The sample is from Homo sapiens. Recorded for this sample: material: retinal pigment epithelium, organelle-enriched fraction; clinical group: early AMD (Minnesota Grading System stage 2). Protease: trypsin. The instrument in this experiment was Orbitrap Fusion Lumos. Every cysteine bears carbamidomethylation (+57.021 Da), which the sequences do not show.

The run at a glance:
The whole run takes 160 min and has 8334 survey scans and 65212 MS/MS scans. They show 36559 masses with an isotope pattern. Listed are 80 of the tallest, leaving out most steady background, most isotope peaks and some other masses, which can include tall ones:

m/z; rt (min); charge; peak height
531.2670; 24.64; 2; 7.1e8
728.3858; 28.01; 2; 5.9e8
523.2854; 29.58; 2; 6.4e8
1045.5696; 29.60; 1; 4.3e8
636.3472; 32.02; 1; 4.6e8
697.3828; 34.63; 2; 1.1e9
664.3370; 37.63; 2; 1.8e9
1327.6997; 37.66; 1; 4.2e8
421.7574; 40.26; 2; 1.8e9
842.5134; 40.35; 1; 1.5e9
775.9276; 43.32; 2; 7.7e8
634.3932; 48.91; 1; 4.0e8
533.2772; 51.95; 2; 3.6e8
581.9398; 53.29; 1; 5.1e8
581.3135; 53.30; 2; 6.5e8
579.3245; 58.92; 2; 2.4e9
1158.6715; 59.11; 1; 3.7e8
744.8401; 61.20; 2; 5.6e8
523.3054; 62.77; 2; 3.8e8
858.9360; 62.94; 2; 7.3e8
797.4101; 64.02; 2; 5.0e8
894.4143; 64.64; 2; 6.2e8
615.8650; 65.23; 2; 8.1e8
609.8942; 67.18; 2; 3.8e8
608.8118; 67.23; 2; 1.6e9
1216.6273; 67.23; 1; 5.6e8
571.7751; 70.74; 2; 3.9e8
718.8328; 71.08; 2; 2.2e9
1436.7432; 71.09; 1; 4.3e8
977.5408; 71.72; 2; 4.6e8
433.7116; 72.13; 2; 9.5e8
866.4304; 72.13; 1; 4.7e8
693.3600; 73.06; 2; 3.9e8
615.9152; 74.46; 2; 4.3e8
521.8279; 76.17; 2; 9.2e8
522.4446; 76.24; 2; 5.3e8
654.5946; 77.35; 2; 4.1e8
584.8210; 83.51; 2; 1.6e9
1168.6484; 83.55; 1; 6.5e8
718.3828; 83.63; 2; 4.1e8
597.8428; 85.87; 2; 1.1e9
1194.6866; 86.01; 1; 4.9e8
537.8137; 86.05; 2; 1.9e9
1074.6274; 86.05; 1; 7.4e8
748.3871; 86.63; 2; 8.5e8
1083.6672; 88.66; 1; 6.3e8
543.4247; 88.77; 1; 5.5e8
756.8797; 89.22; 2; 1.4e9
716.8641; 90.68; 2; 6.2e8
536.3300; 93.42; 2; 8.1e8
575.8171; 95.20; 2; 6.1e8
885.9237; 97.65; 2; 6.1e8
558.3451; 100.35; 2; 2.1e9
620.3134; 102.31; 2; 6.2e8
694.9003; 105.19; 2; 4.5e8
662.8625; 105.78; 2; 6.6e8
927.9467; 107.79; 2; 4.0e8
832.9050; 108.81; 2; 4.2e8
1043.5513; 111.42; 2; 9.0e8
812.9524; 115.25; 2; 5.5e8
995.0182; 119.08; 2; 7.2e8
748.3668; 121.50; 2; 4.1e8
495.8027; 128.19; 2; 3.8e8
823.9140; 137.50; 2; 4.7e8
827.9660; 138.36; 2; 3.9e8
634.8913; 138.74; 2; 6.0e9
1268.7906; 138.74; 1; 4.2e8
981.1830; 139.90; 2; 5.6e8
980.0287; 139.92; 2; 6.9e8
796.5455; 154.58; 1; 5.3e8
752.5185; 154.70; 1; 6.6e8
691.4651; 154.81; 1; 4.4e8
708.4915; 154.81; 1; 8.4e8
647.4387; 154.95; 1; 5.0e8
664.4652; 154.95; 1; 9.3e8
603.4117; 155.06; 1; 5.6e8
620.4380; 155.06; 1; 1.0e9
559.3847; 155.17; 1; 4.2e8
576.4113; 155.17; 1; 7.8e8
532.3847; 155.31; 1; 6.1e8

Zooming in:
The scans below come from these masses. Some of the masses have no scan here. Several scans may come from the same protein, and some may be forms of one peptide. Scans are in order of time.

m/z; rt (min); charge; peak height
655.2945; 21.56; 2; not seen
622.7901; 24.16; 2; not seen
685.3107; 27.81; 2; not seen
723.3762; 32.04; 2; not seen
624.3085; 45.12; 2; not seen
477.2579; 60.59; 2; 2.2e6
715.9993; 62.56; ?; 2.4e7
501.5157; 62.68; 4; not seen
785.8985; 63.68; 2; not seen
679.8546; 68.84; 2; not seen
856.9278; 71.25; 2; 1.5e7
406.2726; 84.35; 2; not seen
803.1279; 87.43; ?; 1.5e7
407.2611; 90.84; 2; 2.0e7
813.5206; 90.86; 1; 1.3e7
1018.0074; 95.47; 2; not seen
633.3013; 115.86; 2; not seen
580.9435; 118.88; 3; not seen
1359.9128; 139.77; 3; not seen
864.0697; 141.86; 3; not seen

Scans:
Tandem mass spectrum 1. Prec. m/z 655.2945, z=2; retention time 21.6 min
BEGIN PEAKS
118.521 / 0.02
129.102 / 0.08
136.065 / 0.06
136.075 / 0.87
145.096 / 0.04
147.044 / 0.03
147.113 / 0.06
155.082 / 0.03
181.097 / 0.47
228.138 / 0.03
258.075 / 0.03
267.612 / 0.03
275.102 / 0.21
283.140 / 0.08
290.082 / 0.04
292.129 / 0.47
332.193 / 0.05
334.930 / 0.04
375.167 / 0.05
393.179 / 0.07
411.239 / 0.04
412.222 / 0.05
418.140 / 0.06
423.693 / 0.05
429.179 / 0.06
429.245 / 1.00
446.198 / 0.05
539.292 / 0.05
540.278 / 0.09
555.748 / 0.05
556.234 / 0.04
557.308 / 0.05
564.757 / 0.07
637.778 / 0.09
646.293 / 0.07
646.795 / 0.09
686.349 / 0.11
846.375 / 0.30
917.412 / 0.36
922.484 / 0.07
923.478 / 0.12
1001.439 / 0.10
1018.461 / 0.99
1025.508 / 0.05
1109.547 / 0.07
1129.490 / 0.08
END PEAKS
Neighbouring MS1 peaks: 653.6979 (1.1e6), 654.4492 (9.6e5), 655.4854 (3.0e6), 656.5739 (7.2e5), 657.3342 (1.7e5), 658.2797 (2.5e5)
Assignment: YQTACEQPGQK
How sure: 99%
Source protein: Extracellular sulfatase Sulf-1 (SULF1, Q8IWU6)
Explained peaks: 129.102 -> y1-H2O; 136.075 -> imm Y; 147.113 -> y1; 155.082 -> internal-PG; 275.102 -> b2-NH3; 283.140 -> internal-QPG; 290.082 -> internal-CE; 292.129 -> b2; 332.193 -> y3; 375.167 -> b3-H2O; 393.179 -> b3; 412.222 -> y4-NH3; 418.140 -> internal-CEQ; 423.693 -> y7^2; 429.245 -> y4; 446.198 -> b4-H2O; 540.278 -> y5-NH3; 557.308 -> y5; 564.757 -> y10-H2O^2; 646.293 -> prec-H2O^2; 646.795 -> prec-H2O^2 isotope; 686.349 -> y6; 846.375 -> y7; 917.412 -> y8; 1001.439 -> y9-NH3; 1018.461 -> y9; 1129.490 -> y10-NH3

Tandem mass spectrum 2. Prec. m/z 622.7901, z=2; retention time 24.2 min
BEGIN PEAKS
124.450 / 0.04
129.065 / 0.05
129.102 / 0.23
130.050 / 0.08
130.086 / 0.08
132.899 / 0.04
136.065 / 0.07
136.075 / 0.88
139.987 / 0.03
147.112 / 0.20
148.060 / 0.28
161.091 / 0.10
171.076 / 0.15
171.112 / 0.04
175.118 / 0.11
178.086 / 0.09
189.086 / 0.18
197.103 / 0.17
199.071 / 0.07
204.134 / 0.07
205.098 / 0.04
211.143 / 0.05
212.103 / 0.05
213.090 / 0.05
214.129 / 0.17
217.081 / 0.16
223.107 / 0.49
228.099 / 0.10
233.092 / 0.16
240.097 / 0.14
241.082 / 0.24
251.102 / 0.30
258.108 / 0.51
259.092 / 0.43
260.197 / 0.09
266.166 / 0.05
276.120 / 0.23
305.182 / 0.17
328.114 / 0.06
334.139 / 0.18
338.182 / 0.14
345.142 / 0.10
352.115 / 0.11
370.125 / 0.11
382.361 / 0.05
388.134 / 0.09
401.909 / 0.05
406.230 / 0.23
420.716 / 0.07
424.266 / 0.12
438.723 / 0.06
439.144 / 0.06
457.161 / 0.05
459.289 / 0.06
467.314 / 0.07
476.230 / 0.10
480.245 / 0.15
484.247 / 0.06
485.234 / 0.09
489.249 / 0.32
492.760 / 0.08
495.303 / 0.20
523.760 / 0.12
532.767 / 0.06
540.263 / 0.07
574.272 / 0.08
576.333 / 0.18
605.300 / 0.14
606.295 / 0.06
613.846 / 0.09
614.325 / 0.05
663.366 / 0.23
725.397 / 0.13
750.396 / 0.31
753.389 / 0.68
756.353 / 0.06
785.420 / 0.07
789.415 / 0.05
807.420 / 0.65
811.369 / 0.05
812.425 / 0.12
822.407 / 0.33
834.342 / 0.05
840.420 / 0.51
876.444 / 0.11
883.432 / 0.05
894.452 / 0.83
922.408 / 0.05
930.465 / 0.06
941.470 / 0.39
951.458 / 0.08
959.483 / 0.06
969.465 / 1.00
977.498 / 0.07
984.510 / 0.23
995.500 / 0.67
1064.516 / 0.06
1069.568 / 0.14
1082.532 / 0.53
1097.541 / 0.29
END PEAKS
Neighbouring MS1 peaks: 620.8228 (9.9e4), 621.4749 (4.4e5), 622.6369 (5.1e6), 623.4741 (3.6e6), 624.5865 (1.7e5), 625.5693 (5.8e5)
Assignment: GRPLAEESEQE
How sure: 99%
Source protein: Solute carrier family 35 member F6 (SLC35F6, Q8N357)
Explained peaks: 130.050 -> y1-H2O; 148.060 -> y1; 197.103 -> b2-NH3; 214.129 -> b2; 258.108 -> y2-H2O; 259.092 -> y2-NH3; 276.120 -> y2; 345.142 -> internal-SEQ; 388.134 -> y3-NH3; 420.716 -> b8^2; 424.266 -> b4; 476.230 -> b9-H2O^2; 485.234 -> b9^2; 495.303 -> b5; 540.263 -> b10-H2O^2; 725.397 -> a7; 753.389 -> b7; 812.425 -> a8; 822.407 -> b8-H2O; 840.420 -> b8; 941.470 -> a9; 951.458 -> b9-H2O; 969.465 -> b9

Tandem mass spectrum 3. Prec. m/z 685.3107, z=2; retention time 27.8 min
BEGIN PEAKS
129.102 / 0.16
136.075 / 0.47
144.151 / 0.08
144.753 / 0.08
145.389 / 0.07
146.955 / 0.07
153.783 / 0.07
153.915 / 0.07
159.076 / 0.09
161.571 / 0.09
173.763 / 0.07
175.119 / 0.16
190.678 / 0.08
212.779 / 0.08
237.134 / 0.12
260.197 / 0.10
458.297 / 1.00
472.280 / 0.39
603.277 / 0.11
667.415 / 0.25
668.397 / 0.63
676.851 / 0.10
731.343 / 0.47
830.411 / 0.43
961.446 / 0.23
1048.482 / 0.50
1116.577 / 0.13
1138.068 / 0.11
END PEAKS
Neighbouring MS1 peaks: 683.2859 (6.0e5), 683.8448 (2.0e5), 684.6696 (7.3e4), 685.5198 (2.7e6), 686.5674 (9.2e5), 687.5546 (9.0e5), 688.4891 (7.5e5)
Assignment: TGYSMVQENGQR
How sure: 99%
Source protein: RNA-binding protein 47 (RBM47, A0AV96)
Explained peaks: 136.075 -> imm Y; 159.076 -> b2; 175.119 -> y1; 731.343 -> y6; 830.411 -> y7; 961.446 -> y8; 1048.482 -> y9

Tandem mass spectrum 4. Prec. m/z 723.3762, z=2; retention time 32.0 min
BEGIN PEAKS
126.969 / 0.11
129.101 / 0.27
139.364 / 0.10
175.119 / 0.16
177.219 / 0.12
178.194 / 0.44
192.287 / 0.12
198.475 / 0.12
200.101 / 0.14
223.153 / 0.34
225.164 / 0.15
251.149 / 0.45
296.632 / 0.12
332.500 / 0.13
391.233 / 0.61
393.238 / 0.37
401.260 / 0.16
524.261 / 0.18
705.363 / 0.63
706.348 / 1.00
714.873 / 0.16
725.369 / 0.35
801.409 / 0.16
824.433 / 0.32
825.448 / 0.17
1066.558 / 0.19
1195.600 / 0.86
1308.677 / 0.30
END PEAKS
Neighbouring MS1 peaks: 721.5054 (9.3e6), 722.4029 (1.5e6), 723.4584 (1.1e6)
Assignment: HLEEIVHVEQGR
How sure: 99%
Source protein: AMP deaminase 2 (AMPD2, Q01433)
Explained peaks: 175.119 -> y1; 223.153 -> a2; 251.149 -> b2; 725.369 -> y6; 824.433 -> y7; 1066.558 -> y9; 1195.600 -> y10; 1308.677 -> y11

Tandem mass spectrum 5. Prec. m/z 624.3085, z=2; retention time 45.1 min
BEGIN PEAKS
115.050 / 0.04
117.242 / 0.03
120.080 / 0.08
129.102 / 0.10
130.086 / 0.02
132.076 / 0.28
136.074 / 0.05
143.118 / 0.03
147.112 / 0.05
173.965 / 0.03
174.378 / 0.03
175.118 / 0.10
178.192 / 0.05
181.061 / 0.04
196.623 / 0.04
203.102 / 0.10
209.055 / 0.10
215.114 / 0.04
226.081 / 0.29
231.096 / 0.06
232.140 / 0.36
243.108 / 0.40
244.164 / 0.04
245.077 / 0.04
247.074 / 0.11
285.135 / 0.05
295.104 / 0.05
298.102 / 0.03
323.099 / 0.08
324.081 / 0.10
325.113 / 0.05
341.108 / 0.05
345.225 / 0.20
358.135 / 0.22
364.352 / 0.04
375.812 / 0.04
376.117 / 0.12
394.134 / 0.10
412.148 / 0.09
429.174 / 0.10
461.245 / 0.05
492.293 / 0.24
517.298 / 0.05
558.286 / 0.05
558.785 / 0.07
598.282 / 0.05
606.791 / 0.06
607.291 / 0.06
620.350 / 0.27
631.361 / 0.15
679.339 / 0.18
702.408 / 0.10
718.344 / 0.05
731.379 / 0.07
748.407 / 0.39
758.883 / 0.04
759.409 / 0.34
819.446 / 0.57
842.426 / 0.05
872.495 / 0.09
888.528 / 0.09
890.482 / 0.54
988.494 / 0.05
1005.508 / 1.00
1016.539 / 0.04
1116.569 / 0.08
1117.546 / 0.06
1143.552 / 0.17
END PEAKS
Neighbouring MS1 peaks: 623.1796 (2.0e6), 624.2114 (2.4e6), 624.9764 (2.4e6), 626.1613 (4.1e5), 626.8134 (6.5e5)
Assignment: NQDAAQQFLGR
How sure: 99%
Source protein: Spectrin beta chain, non-erythrocytic 2 (SPTBN2, O15020)
Explained peaks: 120.080 -> imm F; 175.118 -> y1; 215.114 -> a2; 226.081 -> b2-NH3; 232.140 -> y2; 243.108 -> b2; 341.108 -> b3-NH3; 345.225 -> y3; 358.135 -> b3; 412.148 -> b4-NH3; 429.174 -> b4; 492.293 -> y4; 558.286 -> y10-H2O^2; 620.350 -> y5; 731.379 -> y6-NH3; 748.407 -> y6; 819.446 -> y7; 890.482 -> y8; 1005.508 -> y9

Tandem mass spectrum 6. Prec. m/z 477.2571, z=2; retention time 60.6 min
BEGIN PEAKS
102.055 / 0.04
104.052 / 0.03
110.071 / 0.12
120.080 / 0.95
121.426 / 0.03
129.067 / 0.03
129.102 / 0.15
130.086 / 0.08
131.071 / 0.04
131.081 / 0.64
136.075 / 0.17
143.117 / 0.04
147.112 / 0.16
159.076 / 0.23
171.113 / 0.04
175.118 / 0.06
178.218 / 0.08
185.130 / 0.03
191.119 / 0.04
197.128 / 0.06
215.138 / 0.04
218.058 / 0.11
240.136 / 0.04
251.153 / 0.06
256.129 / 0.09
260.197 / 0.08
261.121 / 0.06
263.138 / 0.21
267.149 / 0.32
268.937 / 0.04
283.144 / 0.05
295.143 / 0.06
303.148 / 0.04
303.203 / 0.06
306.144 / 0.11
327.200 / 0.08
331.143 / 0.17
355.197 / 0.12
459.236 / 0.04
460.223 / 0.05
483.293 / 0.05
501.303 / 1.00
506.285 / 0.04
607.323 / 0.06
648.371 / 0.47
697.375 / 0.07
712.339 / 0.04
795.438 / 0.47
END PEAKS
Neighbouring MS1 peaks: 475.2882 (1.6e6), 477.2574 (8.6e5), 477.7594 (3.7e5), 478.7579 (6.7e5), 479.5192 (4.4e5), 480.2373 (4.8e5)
Assignment: SAFFPTGVK
How sure: 99%
Source protein: Interphotoreceptor matrix proteoglycan 1 (IMPG1, Q17R60)
Explained peaks: 120.080 -> imm F; 129.102 -> y1-H2O; 130.086 -> y1-NH3; 131.081 -> a2; 147.112 -> y1; 159.076 -> b2; 251.153 -> y5^2; 256.129 -> internal-PTG; 267.149 -> internal-FF-CO; 295.143 -> internal-FF; 303.203 -> y3; 306.144 -> b3; 355.197 -> internal-PTGV; 483.293 -> y5-H2O; 501.303 -> y5; 648.371 -> y6; 795.438 -> y7

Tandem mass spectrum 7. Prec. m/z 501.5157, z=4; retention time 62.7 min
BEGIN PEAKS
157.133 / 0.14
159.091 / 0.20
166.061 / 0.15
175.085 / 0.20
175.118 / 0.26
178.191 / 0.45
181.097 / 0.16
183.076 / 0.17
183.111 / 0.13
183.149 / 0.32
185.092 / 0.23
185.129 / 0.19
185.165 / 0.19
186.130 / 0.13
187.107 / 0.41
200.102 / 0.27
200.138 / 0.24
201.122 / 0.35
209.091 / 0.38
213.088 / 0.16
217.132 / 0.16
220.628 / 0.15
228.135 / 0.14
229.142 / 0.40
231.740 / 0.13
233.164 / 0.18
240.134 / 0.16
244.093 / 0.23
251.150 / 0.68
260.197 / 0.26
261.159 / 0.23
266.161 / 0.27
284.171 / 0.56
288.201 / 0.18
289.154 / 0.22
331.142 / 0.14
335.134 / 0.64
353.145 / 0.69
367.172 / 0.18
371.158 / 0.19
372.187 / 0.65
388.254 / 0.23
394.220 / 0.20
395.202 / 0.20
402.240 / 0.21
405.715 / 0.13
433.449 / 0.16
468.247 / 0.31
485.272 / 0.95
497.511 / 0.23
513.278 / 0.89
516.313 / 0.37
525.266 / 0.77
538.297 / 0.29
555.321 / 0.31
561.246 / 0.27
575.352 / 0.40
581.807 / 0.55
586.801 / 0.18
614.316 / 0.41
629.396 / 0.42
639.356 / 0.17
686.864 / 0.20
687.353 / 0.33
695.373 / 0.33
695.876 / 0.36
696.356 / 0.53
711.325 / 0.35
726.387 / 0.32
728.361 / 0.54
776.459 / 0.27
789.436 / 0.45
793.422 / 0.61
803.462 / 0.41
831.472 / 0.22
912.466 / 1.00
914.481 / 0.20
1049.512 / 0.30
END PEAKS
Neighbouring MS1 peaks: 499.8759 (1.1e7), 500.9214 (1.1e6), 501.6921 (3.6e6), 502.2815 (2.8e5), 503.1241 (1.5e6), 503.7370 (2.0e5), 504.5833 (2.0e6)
Assignment: KQDIENILHWNVTQHK
How sure: 99%
Source protein: Cytoplasmic aconitate hydratase (ACO1, P21399)
Explained peaks: 159.091 -> imm W; 240.134 -> b2-NH3; 266.161 -> y2-H2O; 284.171 -> y2; 367.172 -> internal-TQH; 372.187 -> b3; 394.220 -> y3-H2O; 395.202 -> y3-NH3; 468.247 -> b4-NH3; 485.272 -> b4; 513.278 -> y4; 525.266 -> y8^2; 581.807 -> y9^2; 614.316 -> b5; 686.864 -> y11-NH3^2; 687.353 -> b11-H2O^2; 695.373 -> y11^2; 695.876 -> y11^2 isotope; 696.356 -> b11^2; 711.325 -> b6-NH3; 726.387 -> y6; 728.361 -> b6; 912.466 -> y7

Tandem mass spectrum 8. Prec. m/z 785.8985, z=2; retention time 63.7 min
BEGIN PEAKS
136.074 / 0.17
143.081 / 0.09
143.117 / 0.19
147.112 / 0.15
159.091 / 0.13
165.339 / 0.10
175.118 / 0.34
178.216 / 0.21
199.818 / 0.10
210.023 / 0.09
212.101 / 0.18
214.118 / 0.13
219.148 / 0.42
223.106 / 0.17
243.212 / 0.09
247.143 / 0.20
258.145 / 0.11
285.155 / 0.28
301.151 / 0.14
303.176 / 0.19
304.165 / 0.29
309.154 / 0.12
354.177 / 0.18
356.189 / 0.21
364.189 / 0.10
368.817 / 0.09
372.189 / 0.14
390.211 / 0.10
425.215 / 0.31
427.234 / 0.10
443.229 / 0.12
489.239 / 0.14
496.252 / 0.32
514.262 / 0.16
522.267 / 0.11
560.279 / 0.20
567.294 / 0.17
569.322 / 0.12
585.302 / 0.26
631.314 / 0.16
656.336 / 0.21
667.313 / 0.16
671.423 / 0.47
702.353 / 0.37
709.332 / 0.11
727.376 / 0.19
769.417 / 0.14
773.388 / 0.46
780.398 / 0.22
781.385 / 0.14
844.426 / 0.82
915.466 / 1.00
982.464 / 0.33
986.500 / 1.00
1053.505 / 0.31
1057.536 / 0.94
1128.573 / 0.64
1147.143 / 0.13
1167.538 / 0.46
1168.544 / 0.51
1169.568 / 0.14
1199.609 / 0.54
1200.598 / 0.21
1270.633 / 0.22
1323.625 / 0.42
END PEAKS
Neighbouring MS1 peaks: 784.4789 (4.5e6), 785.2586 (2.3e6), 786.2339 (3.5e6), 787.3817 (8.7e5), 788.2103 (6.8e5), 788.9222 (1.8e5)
Assignment: GTAAAAAAAAAAAAAGEGAR
How sure: 99%
Source protein: Magnesium transporter NIPA1 (NIPA1, Q7RTP0)
Explained peaks: 143.081 -> internal-AA; 175.118 -> y1; 212.101 -> b3-H2O; 214.118 -> internal-AAA; 285.155 -> internal-AAAA; 301.151 -> b4; 303.176 -> y3; 354.177 -> b5-H2O; 372.189 -> b5; 425.215 -> b6-H2O; 443.229 -> b6; 489.239 -> y5; 496.252 -> b7-H2O; 514.262 -> b7; 560.279 -> y6; 567.294 -> b8-H2O; 585.302 -> b8; 631.314 -> y7; 656.336 -> b9; 702.353 -> y8; 727.376 -> b10; 773.388 -> y9; 780.398 -> b11-H2O; 844.426 -> y10; 915.466 -> y11; 986.500 -> y12; 1057.536 -> y13; 1128.573 -> y14; 1199.609 -> y15
Further peaks fit a co-eluting peptide: FVGVNASDINYSAGR, charge 2, m/z 785.39; its peaks: 247.143 -> b2; 304.165 -> b3; 390.211 -> y4; 667.313 -> y6; 1167.538 -> y11; 1323.625 -> y13

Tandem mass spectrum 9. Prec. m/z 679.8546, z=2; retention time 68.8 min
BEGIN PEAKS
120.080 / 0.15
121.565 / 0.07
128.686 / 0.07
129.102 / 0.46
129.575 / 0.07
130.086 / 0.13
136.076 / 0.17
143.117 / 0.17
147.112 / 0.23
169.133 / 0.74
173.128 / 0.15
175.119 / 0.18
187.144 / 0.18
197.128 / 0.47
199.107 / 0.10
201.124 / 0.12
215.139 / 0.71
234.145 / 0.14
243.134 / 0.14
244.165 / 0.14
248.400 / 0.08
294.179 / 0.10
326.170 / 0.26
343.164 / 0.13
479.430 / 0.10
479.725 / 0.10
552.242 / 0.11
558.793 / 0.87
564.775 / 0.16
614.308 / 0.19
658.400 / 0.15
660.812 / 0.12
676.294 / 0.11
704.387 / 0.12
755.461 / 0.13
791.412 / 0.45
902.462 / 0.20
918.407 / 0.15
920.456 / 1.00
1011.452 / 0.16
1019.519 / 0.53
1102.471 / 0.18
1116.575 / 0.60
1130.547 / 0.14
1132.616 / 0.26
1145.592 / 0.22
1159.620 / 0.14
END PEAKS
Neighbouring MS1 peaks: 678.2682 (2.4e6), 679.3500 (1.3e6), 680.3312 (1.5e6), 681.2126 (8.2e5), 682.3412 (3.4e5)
Assignment: EIPVESIEEVSK
How sure: 99%
Source protein: Protein O-GlcNAcase (OGA, O60502)
Explained peaks: 129.102 -> y1-H2O; 130.086 -> y1-NH3; 147.112 -> y1; 169.133 -> internal-PV-CO; 173.128 -> internal-SI-CO; 197.128 -> internal-PV; 201.124 -> internal-SI; 215.139 -> a2; 234.145 -> y2; 243.134 -> b2; 326.170 -> internal-PVE; 558.793 -> y10^2; 704.387 -> y6; 791.412 -> y7; 920.456 -> y8; 1019.519 -> y9; 1116.575 -> y10

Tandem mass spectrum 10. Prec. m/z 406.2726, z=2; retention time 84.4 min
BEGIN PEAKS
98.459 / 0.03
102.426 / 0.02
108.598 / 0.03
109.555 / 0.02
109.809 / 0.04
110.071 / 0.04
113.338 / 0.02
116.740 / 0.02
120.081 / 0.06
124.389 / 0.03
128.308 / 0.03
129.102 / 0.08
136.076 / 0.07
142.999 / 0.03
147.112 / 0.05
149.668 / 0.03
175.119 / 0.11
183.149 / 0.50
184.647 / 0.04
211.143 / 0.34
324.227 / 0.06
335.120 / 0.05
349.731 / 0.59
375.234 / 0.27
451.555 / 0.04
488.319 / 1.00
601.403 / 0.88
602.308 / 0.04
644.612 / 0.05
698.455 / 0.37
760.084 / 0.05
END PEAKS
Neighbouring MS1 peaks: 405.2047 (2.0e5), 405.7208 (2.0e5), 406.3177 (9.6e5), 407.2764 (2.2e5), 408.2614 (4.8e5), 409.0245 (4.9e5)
Assignment: LPLISLR
How sure: 80%
Source protein: Intermembrane lipid transfer protein VPS13A (VPS13A, Q96RL7) (or a close relative), if the peptide is right
Explained peaks: 175.119 -> y1; 183.149 -> a2; 211.143 -> b2; 324.227 -> b3; 349.731 -> y6^2; 375.234 -> y3; 488.319 -> y4; 601.403 -> y5; 698.455 -> y6

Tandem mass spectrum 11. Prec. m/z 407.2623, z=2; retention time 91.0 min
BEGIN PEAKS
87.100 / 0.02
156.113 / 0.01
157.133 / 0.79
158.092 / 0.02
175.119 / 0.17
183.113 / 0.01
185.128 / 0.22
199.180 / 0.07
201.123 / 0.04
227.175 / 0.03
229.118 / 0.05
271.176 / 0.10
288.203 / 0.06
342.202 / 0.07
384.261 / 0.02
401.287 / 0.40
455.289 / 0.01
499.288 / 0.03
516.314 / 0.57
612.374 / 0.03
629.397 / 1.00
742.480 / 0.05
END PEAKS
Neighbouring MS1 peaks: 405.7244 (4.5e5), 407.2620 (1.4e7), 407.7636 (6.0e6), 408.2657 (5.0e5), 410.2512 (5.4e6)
Assignment: ALLDIIR
How sure: 98%
Source protein: Acyl-CoA 6-desaturase (FADS2, O95864) (or a close relative)
Explained peaks: 157.133 -> a2; 158.092 -> y1-NH3; 175.119 -> y1; 185.128 -> b2; 199.180 -> internal-LL-CO; 201.123 -> internal-LD-CO; 227.175 -> internal-LL; 229.118 -> internal-LD; 271.176 -> y2-NH3; 288.203 -> y2; 342.202 -> internal-LLD; 384.261 -> y3-NH3; 401.287 -> y3; 455.289 -> internal-LLDI; 499.288 -> y4-NH3; 516.314 -> y4; 612.374 -> y5-NH3; 629.397 -> y5; 742.480 -> y6

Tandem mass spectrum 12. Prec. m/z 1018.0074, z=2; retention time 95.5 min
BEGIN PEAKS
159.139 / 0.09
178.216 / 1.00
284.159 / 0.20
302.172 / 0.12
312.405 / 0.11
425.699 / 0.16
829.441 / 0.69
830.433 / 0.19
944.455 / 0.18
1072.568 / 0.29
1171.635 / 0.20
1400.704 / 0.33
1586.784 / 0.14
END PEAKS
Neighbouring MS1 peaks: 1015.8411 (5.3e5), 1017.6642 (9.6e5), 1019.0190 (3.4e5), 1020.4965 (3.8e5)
Assignment: TSIFWNDVKDPVSIEER
How sure: 90%
Source protein: Eukaryotic translation initiation factor 3 subunit B (EIF3B, P55884)
Explained peaks: 284.159 -> b3-H2O; 302.172 -> b3; 829.441 -> y7; 1072.568 -> y9; 1171.635 -> y10; 1400.704 -> y12; 1586.784 -> y13

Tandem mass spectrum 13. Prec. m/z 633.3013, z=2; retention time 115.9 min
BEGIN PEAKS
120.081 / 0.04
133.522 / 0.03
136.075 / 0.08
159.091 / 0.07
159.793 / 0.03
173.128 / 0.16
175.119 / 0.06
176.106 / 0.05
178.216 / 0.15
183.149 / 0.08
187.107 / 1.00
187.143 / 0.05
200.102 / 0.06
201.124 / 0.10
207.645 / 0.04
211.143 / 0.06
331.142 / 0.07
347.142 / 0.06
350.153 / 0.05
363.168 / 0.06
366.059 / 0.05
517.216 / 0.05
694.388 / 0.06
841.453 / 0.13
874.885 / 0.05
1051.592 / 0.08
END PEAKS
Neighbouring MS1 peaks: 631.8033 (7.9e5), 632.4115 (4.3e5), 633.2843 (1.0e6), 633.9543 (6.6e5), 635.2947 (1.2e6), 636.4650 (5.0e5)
Assignment: SIAQYWLGCPA
How sure: 45%
Source protein: Vitronectin (VTN, P04004), if the peptide is right
Explained peaks: 136.075 -> imm Y; 159.091 -> imm W; 173.128 -> a2; 187.107 -> y2; 200.102 -> internal-AQ; 201.124 -> b2; 331.142 -> internal-LGC; 347.142 -> y3; 350.153 -> internal-YW; 363.168 -> internal-AQY

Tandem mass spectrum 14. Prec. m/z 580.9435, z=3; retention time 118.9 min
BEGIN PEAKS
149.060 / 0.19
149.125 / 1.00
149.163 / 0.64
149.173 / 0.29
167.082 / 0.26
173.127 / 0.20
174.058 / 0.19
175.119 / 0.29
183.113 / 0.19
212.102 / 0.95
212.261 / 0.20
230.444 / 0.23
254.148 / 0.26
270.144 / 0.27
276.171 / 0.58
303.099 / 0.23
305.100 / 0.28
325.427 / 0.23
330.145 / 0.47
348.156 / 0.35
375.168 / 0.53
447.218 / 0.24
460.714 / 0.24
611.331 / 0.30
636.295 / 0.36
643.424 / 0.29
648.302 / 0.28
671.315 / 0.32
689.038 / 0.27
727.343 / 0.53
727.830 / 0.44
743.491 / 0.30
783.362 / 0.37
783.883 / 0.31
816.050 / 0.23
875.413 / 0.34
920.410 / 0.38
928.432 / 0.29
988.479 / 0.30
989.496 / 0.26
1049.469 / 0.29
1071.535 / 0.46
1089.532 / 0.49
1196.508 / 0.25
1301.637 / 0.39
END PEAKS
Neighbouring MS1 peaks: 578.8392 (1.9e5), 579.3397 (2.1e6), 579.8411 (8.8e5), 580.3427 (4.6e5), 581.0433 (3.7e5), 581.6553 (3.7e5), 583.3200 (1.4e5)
Assignment: SSLSAVFEHFAMMQR
How sure: 99%
Source protein: Vitronectin (VTN, P04004)
Explained peaks: 175.119 -> y1; 270.144 -> b3-H2O; 460.714 -> y7^2; 636.295 -> y5; 648.302 -> y10^2; 727.343 -> y12^2; 783.362 -> y6; 783.883 -> y13^2; 920.410 -> y7; 1049.469 -> y8

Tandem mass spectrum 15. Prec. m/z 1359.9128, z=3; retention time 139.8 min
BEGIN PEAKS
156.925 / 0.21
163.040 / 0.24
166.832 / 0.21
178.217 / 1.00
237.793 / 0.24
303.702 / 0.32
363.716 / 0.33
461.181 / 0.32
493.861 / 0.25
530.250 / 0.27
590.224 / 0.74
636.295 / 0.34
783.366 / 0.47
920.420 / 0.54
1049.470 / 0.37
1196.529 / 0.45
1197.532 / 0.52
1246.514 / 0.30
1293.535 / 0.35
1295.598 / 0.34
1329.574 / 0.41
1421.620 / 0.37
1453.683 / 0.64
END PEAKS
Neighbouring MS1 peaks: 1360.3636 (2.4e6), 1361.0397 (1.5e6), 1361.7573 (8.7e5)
Relative to scan 14, this peptide measures about 2336.91 Da heavier. Shared peaks include scan 14's y5, y6, y7 and y8.
Assignment: [Gln->pyro-Glu]-QYWEYQFQHQPSQEECEGSSLSAVFEHFAMMQR
How sure: 90%
Source protein: Vitronectin (VTN, P04004)
Explained peaks: 461.181 -> b3; 590.224 -> b4; 636.295 -> y5; 783.366 -> y6; 920.420 -> y7; 1049.470 -> y8; 1196.529 -> y9; 1197.532 -> y9 isotope; 1293.535 -> b9; 1295.598 -> y10; 1453.683 -> y12

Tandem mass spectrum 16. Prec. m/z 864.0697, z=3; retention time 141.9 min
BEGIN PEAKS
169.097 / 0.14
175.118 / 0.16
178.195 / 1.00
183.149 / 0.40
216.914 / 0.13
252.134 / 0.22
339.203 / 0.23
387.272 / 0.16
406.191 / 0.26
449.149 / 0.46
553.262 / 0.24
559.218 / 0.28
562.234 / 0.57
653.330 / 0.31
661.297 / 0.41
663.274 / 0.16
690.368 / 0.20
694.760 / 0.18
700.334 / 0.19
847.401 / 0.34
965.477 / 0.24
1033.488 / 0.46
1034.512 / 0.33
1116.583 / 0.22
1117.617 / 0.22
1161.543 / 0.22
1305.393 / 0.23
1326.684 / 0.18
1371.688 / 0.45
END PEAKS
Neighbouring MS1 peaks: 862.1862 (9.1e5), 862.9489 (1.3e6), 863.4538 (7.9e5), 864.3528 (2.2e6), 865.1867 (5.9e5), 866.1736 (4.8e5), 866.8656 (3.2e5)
Assignment: M[Oxidation]DWLVPATCEPIQSVFFFSGDK
How sure: 90%
Source protein: Vitronectin (VTN, P04004)
Explained peaks: 169.097 -> internal-PA; 339.203 -> internal-PIQ; 406.191 -> y4; 449.149 -> b3; 553.262 -> y5; 559.218 -> internal-PATCE; 562.234 -> b4; 661.297 -> b5; 700.334 -> y6; 847.401 -> y7; 1033.488 -> y9; 1161.543 -> y10; 1371.688 -> y12

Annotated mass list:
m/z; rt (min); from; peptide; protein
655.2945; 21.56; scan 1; YQTACEQPGQK; SULF1
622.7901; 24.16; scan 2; GRPLAEESEQE; SLC35F6
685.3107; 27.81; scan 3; TGYSMVQENGQR; RBM47
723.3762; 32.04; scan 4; HLEEIVHVEQGR; AMPD2
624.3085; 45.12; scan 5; NQDAAQQFLGR; SPTBN2
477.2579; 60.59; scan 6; SAFFPTGVK; IMPG1
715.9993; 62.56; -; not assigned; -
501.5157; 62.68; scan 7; KQDIENILHWNVTQHK; ACO1
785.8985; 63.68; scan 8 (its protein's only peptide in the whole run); GTAAAAAAAAAAAAAGEGAR; NIPA1 (rests on one peptide)
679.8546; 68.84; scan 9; EIPVESIEEVSK; OGA
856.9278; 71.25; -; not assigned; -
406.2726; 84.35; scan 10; LPLISLR (uncertain); VPS13A (or a close relative), if the peptide is right
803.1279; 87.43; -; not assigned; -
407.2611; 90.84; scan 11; ALLDIIR; FADS2 (or a close relative)
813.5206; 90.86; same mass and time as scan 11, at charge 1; ALLDIIR; FADS2 (or a close relative)
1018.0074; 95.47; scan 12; TSIFWNDVKDPVSIEER; EIF3B
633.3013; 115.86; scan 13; SIAQYWLGCPA (only a guess); VTN, if the peptide is right
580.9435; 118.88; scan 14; SSLSAVFEHFAMMQR; VTN
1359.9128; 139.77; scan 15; [Gln->pyro-Glu]-QYWEYQFQHQPSQEECEGSSLSAVFEHFAMMQR; VTN
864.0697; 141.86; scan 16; M[Oxidation]DWLVPATCEPIQSVFFFSGDK; VTN

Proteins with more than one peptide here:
- Scans 14, 15 and 16: 3 peptides of Vitronectin (VTN, P04004). These scans cover residues 278-310 and 422-443 of its 478 residues. Scan 13 may belong here too.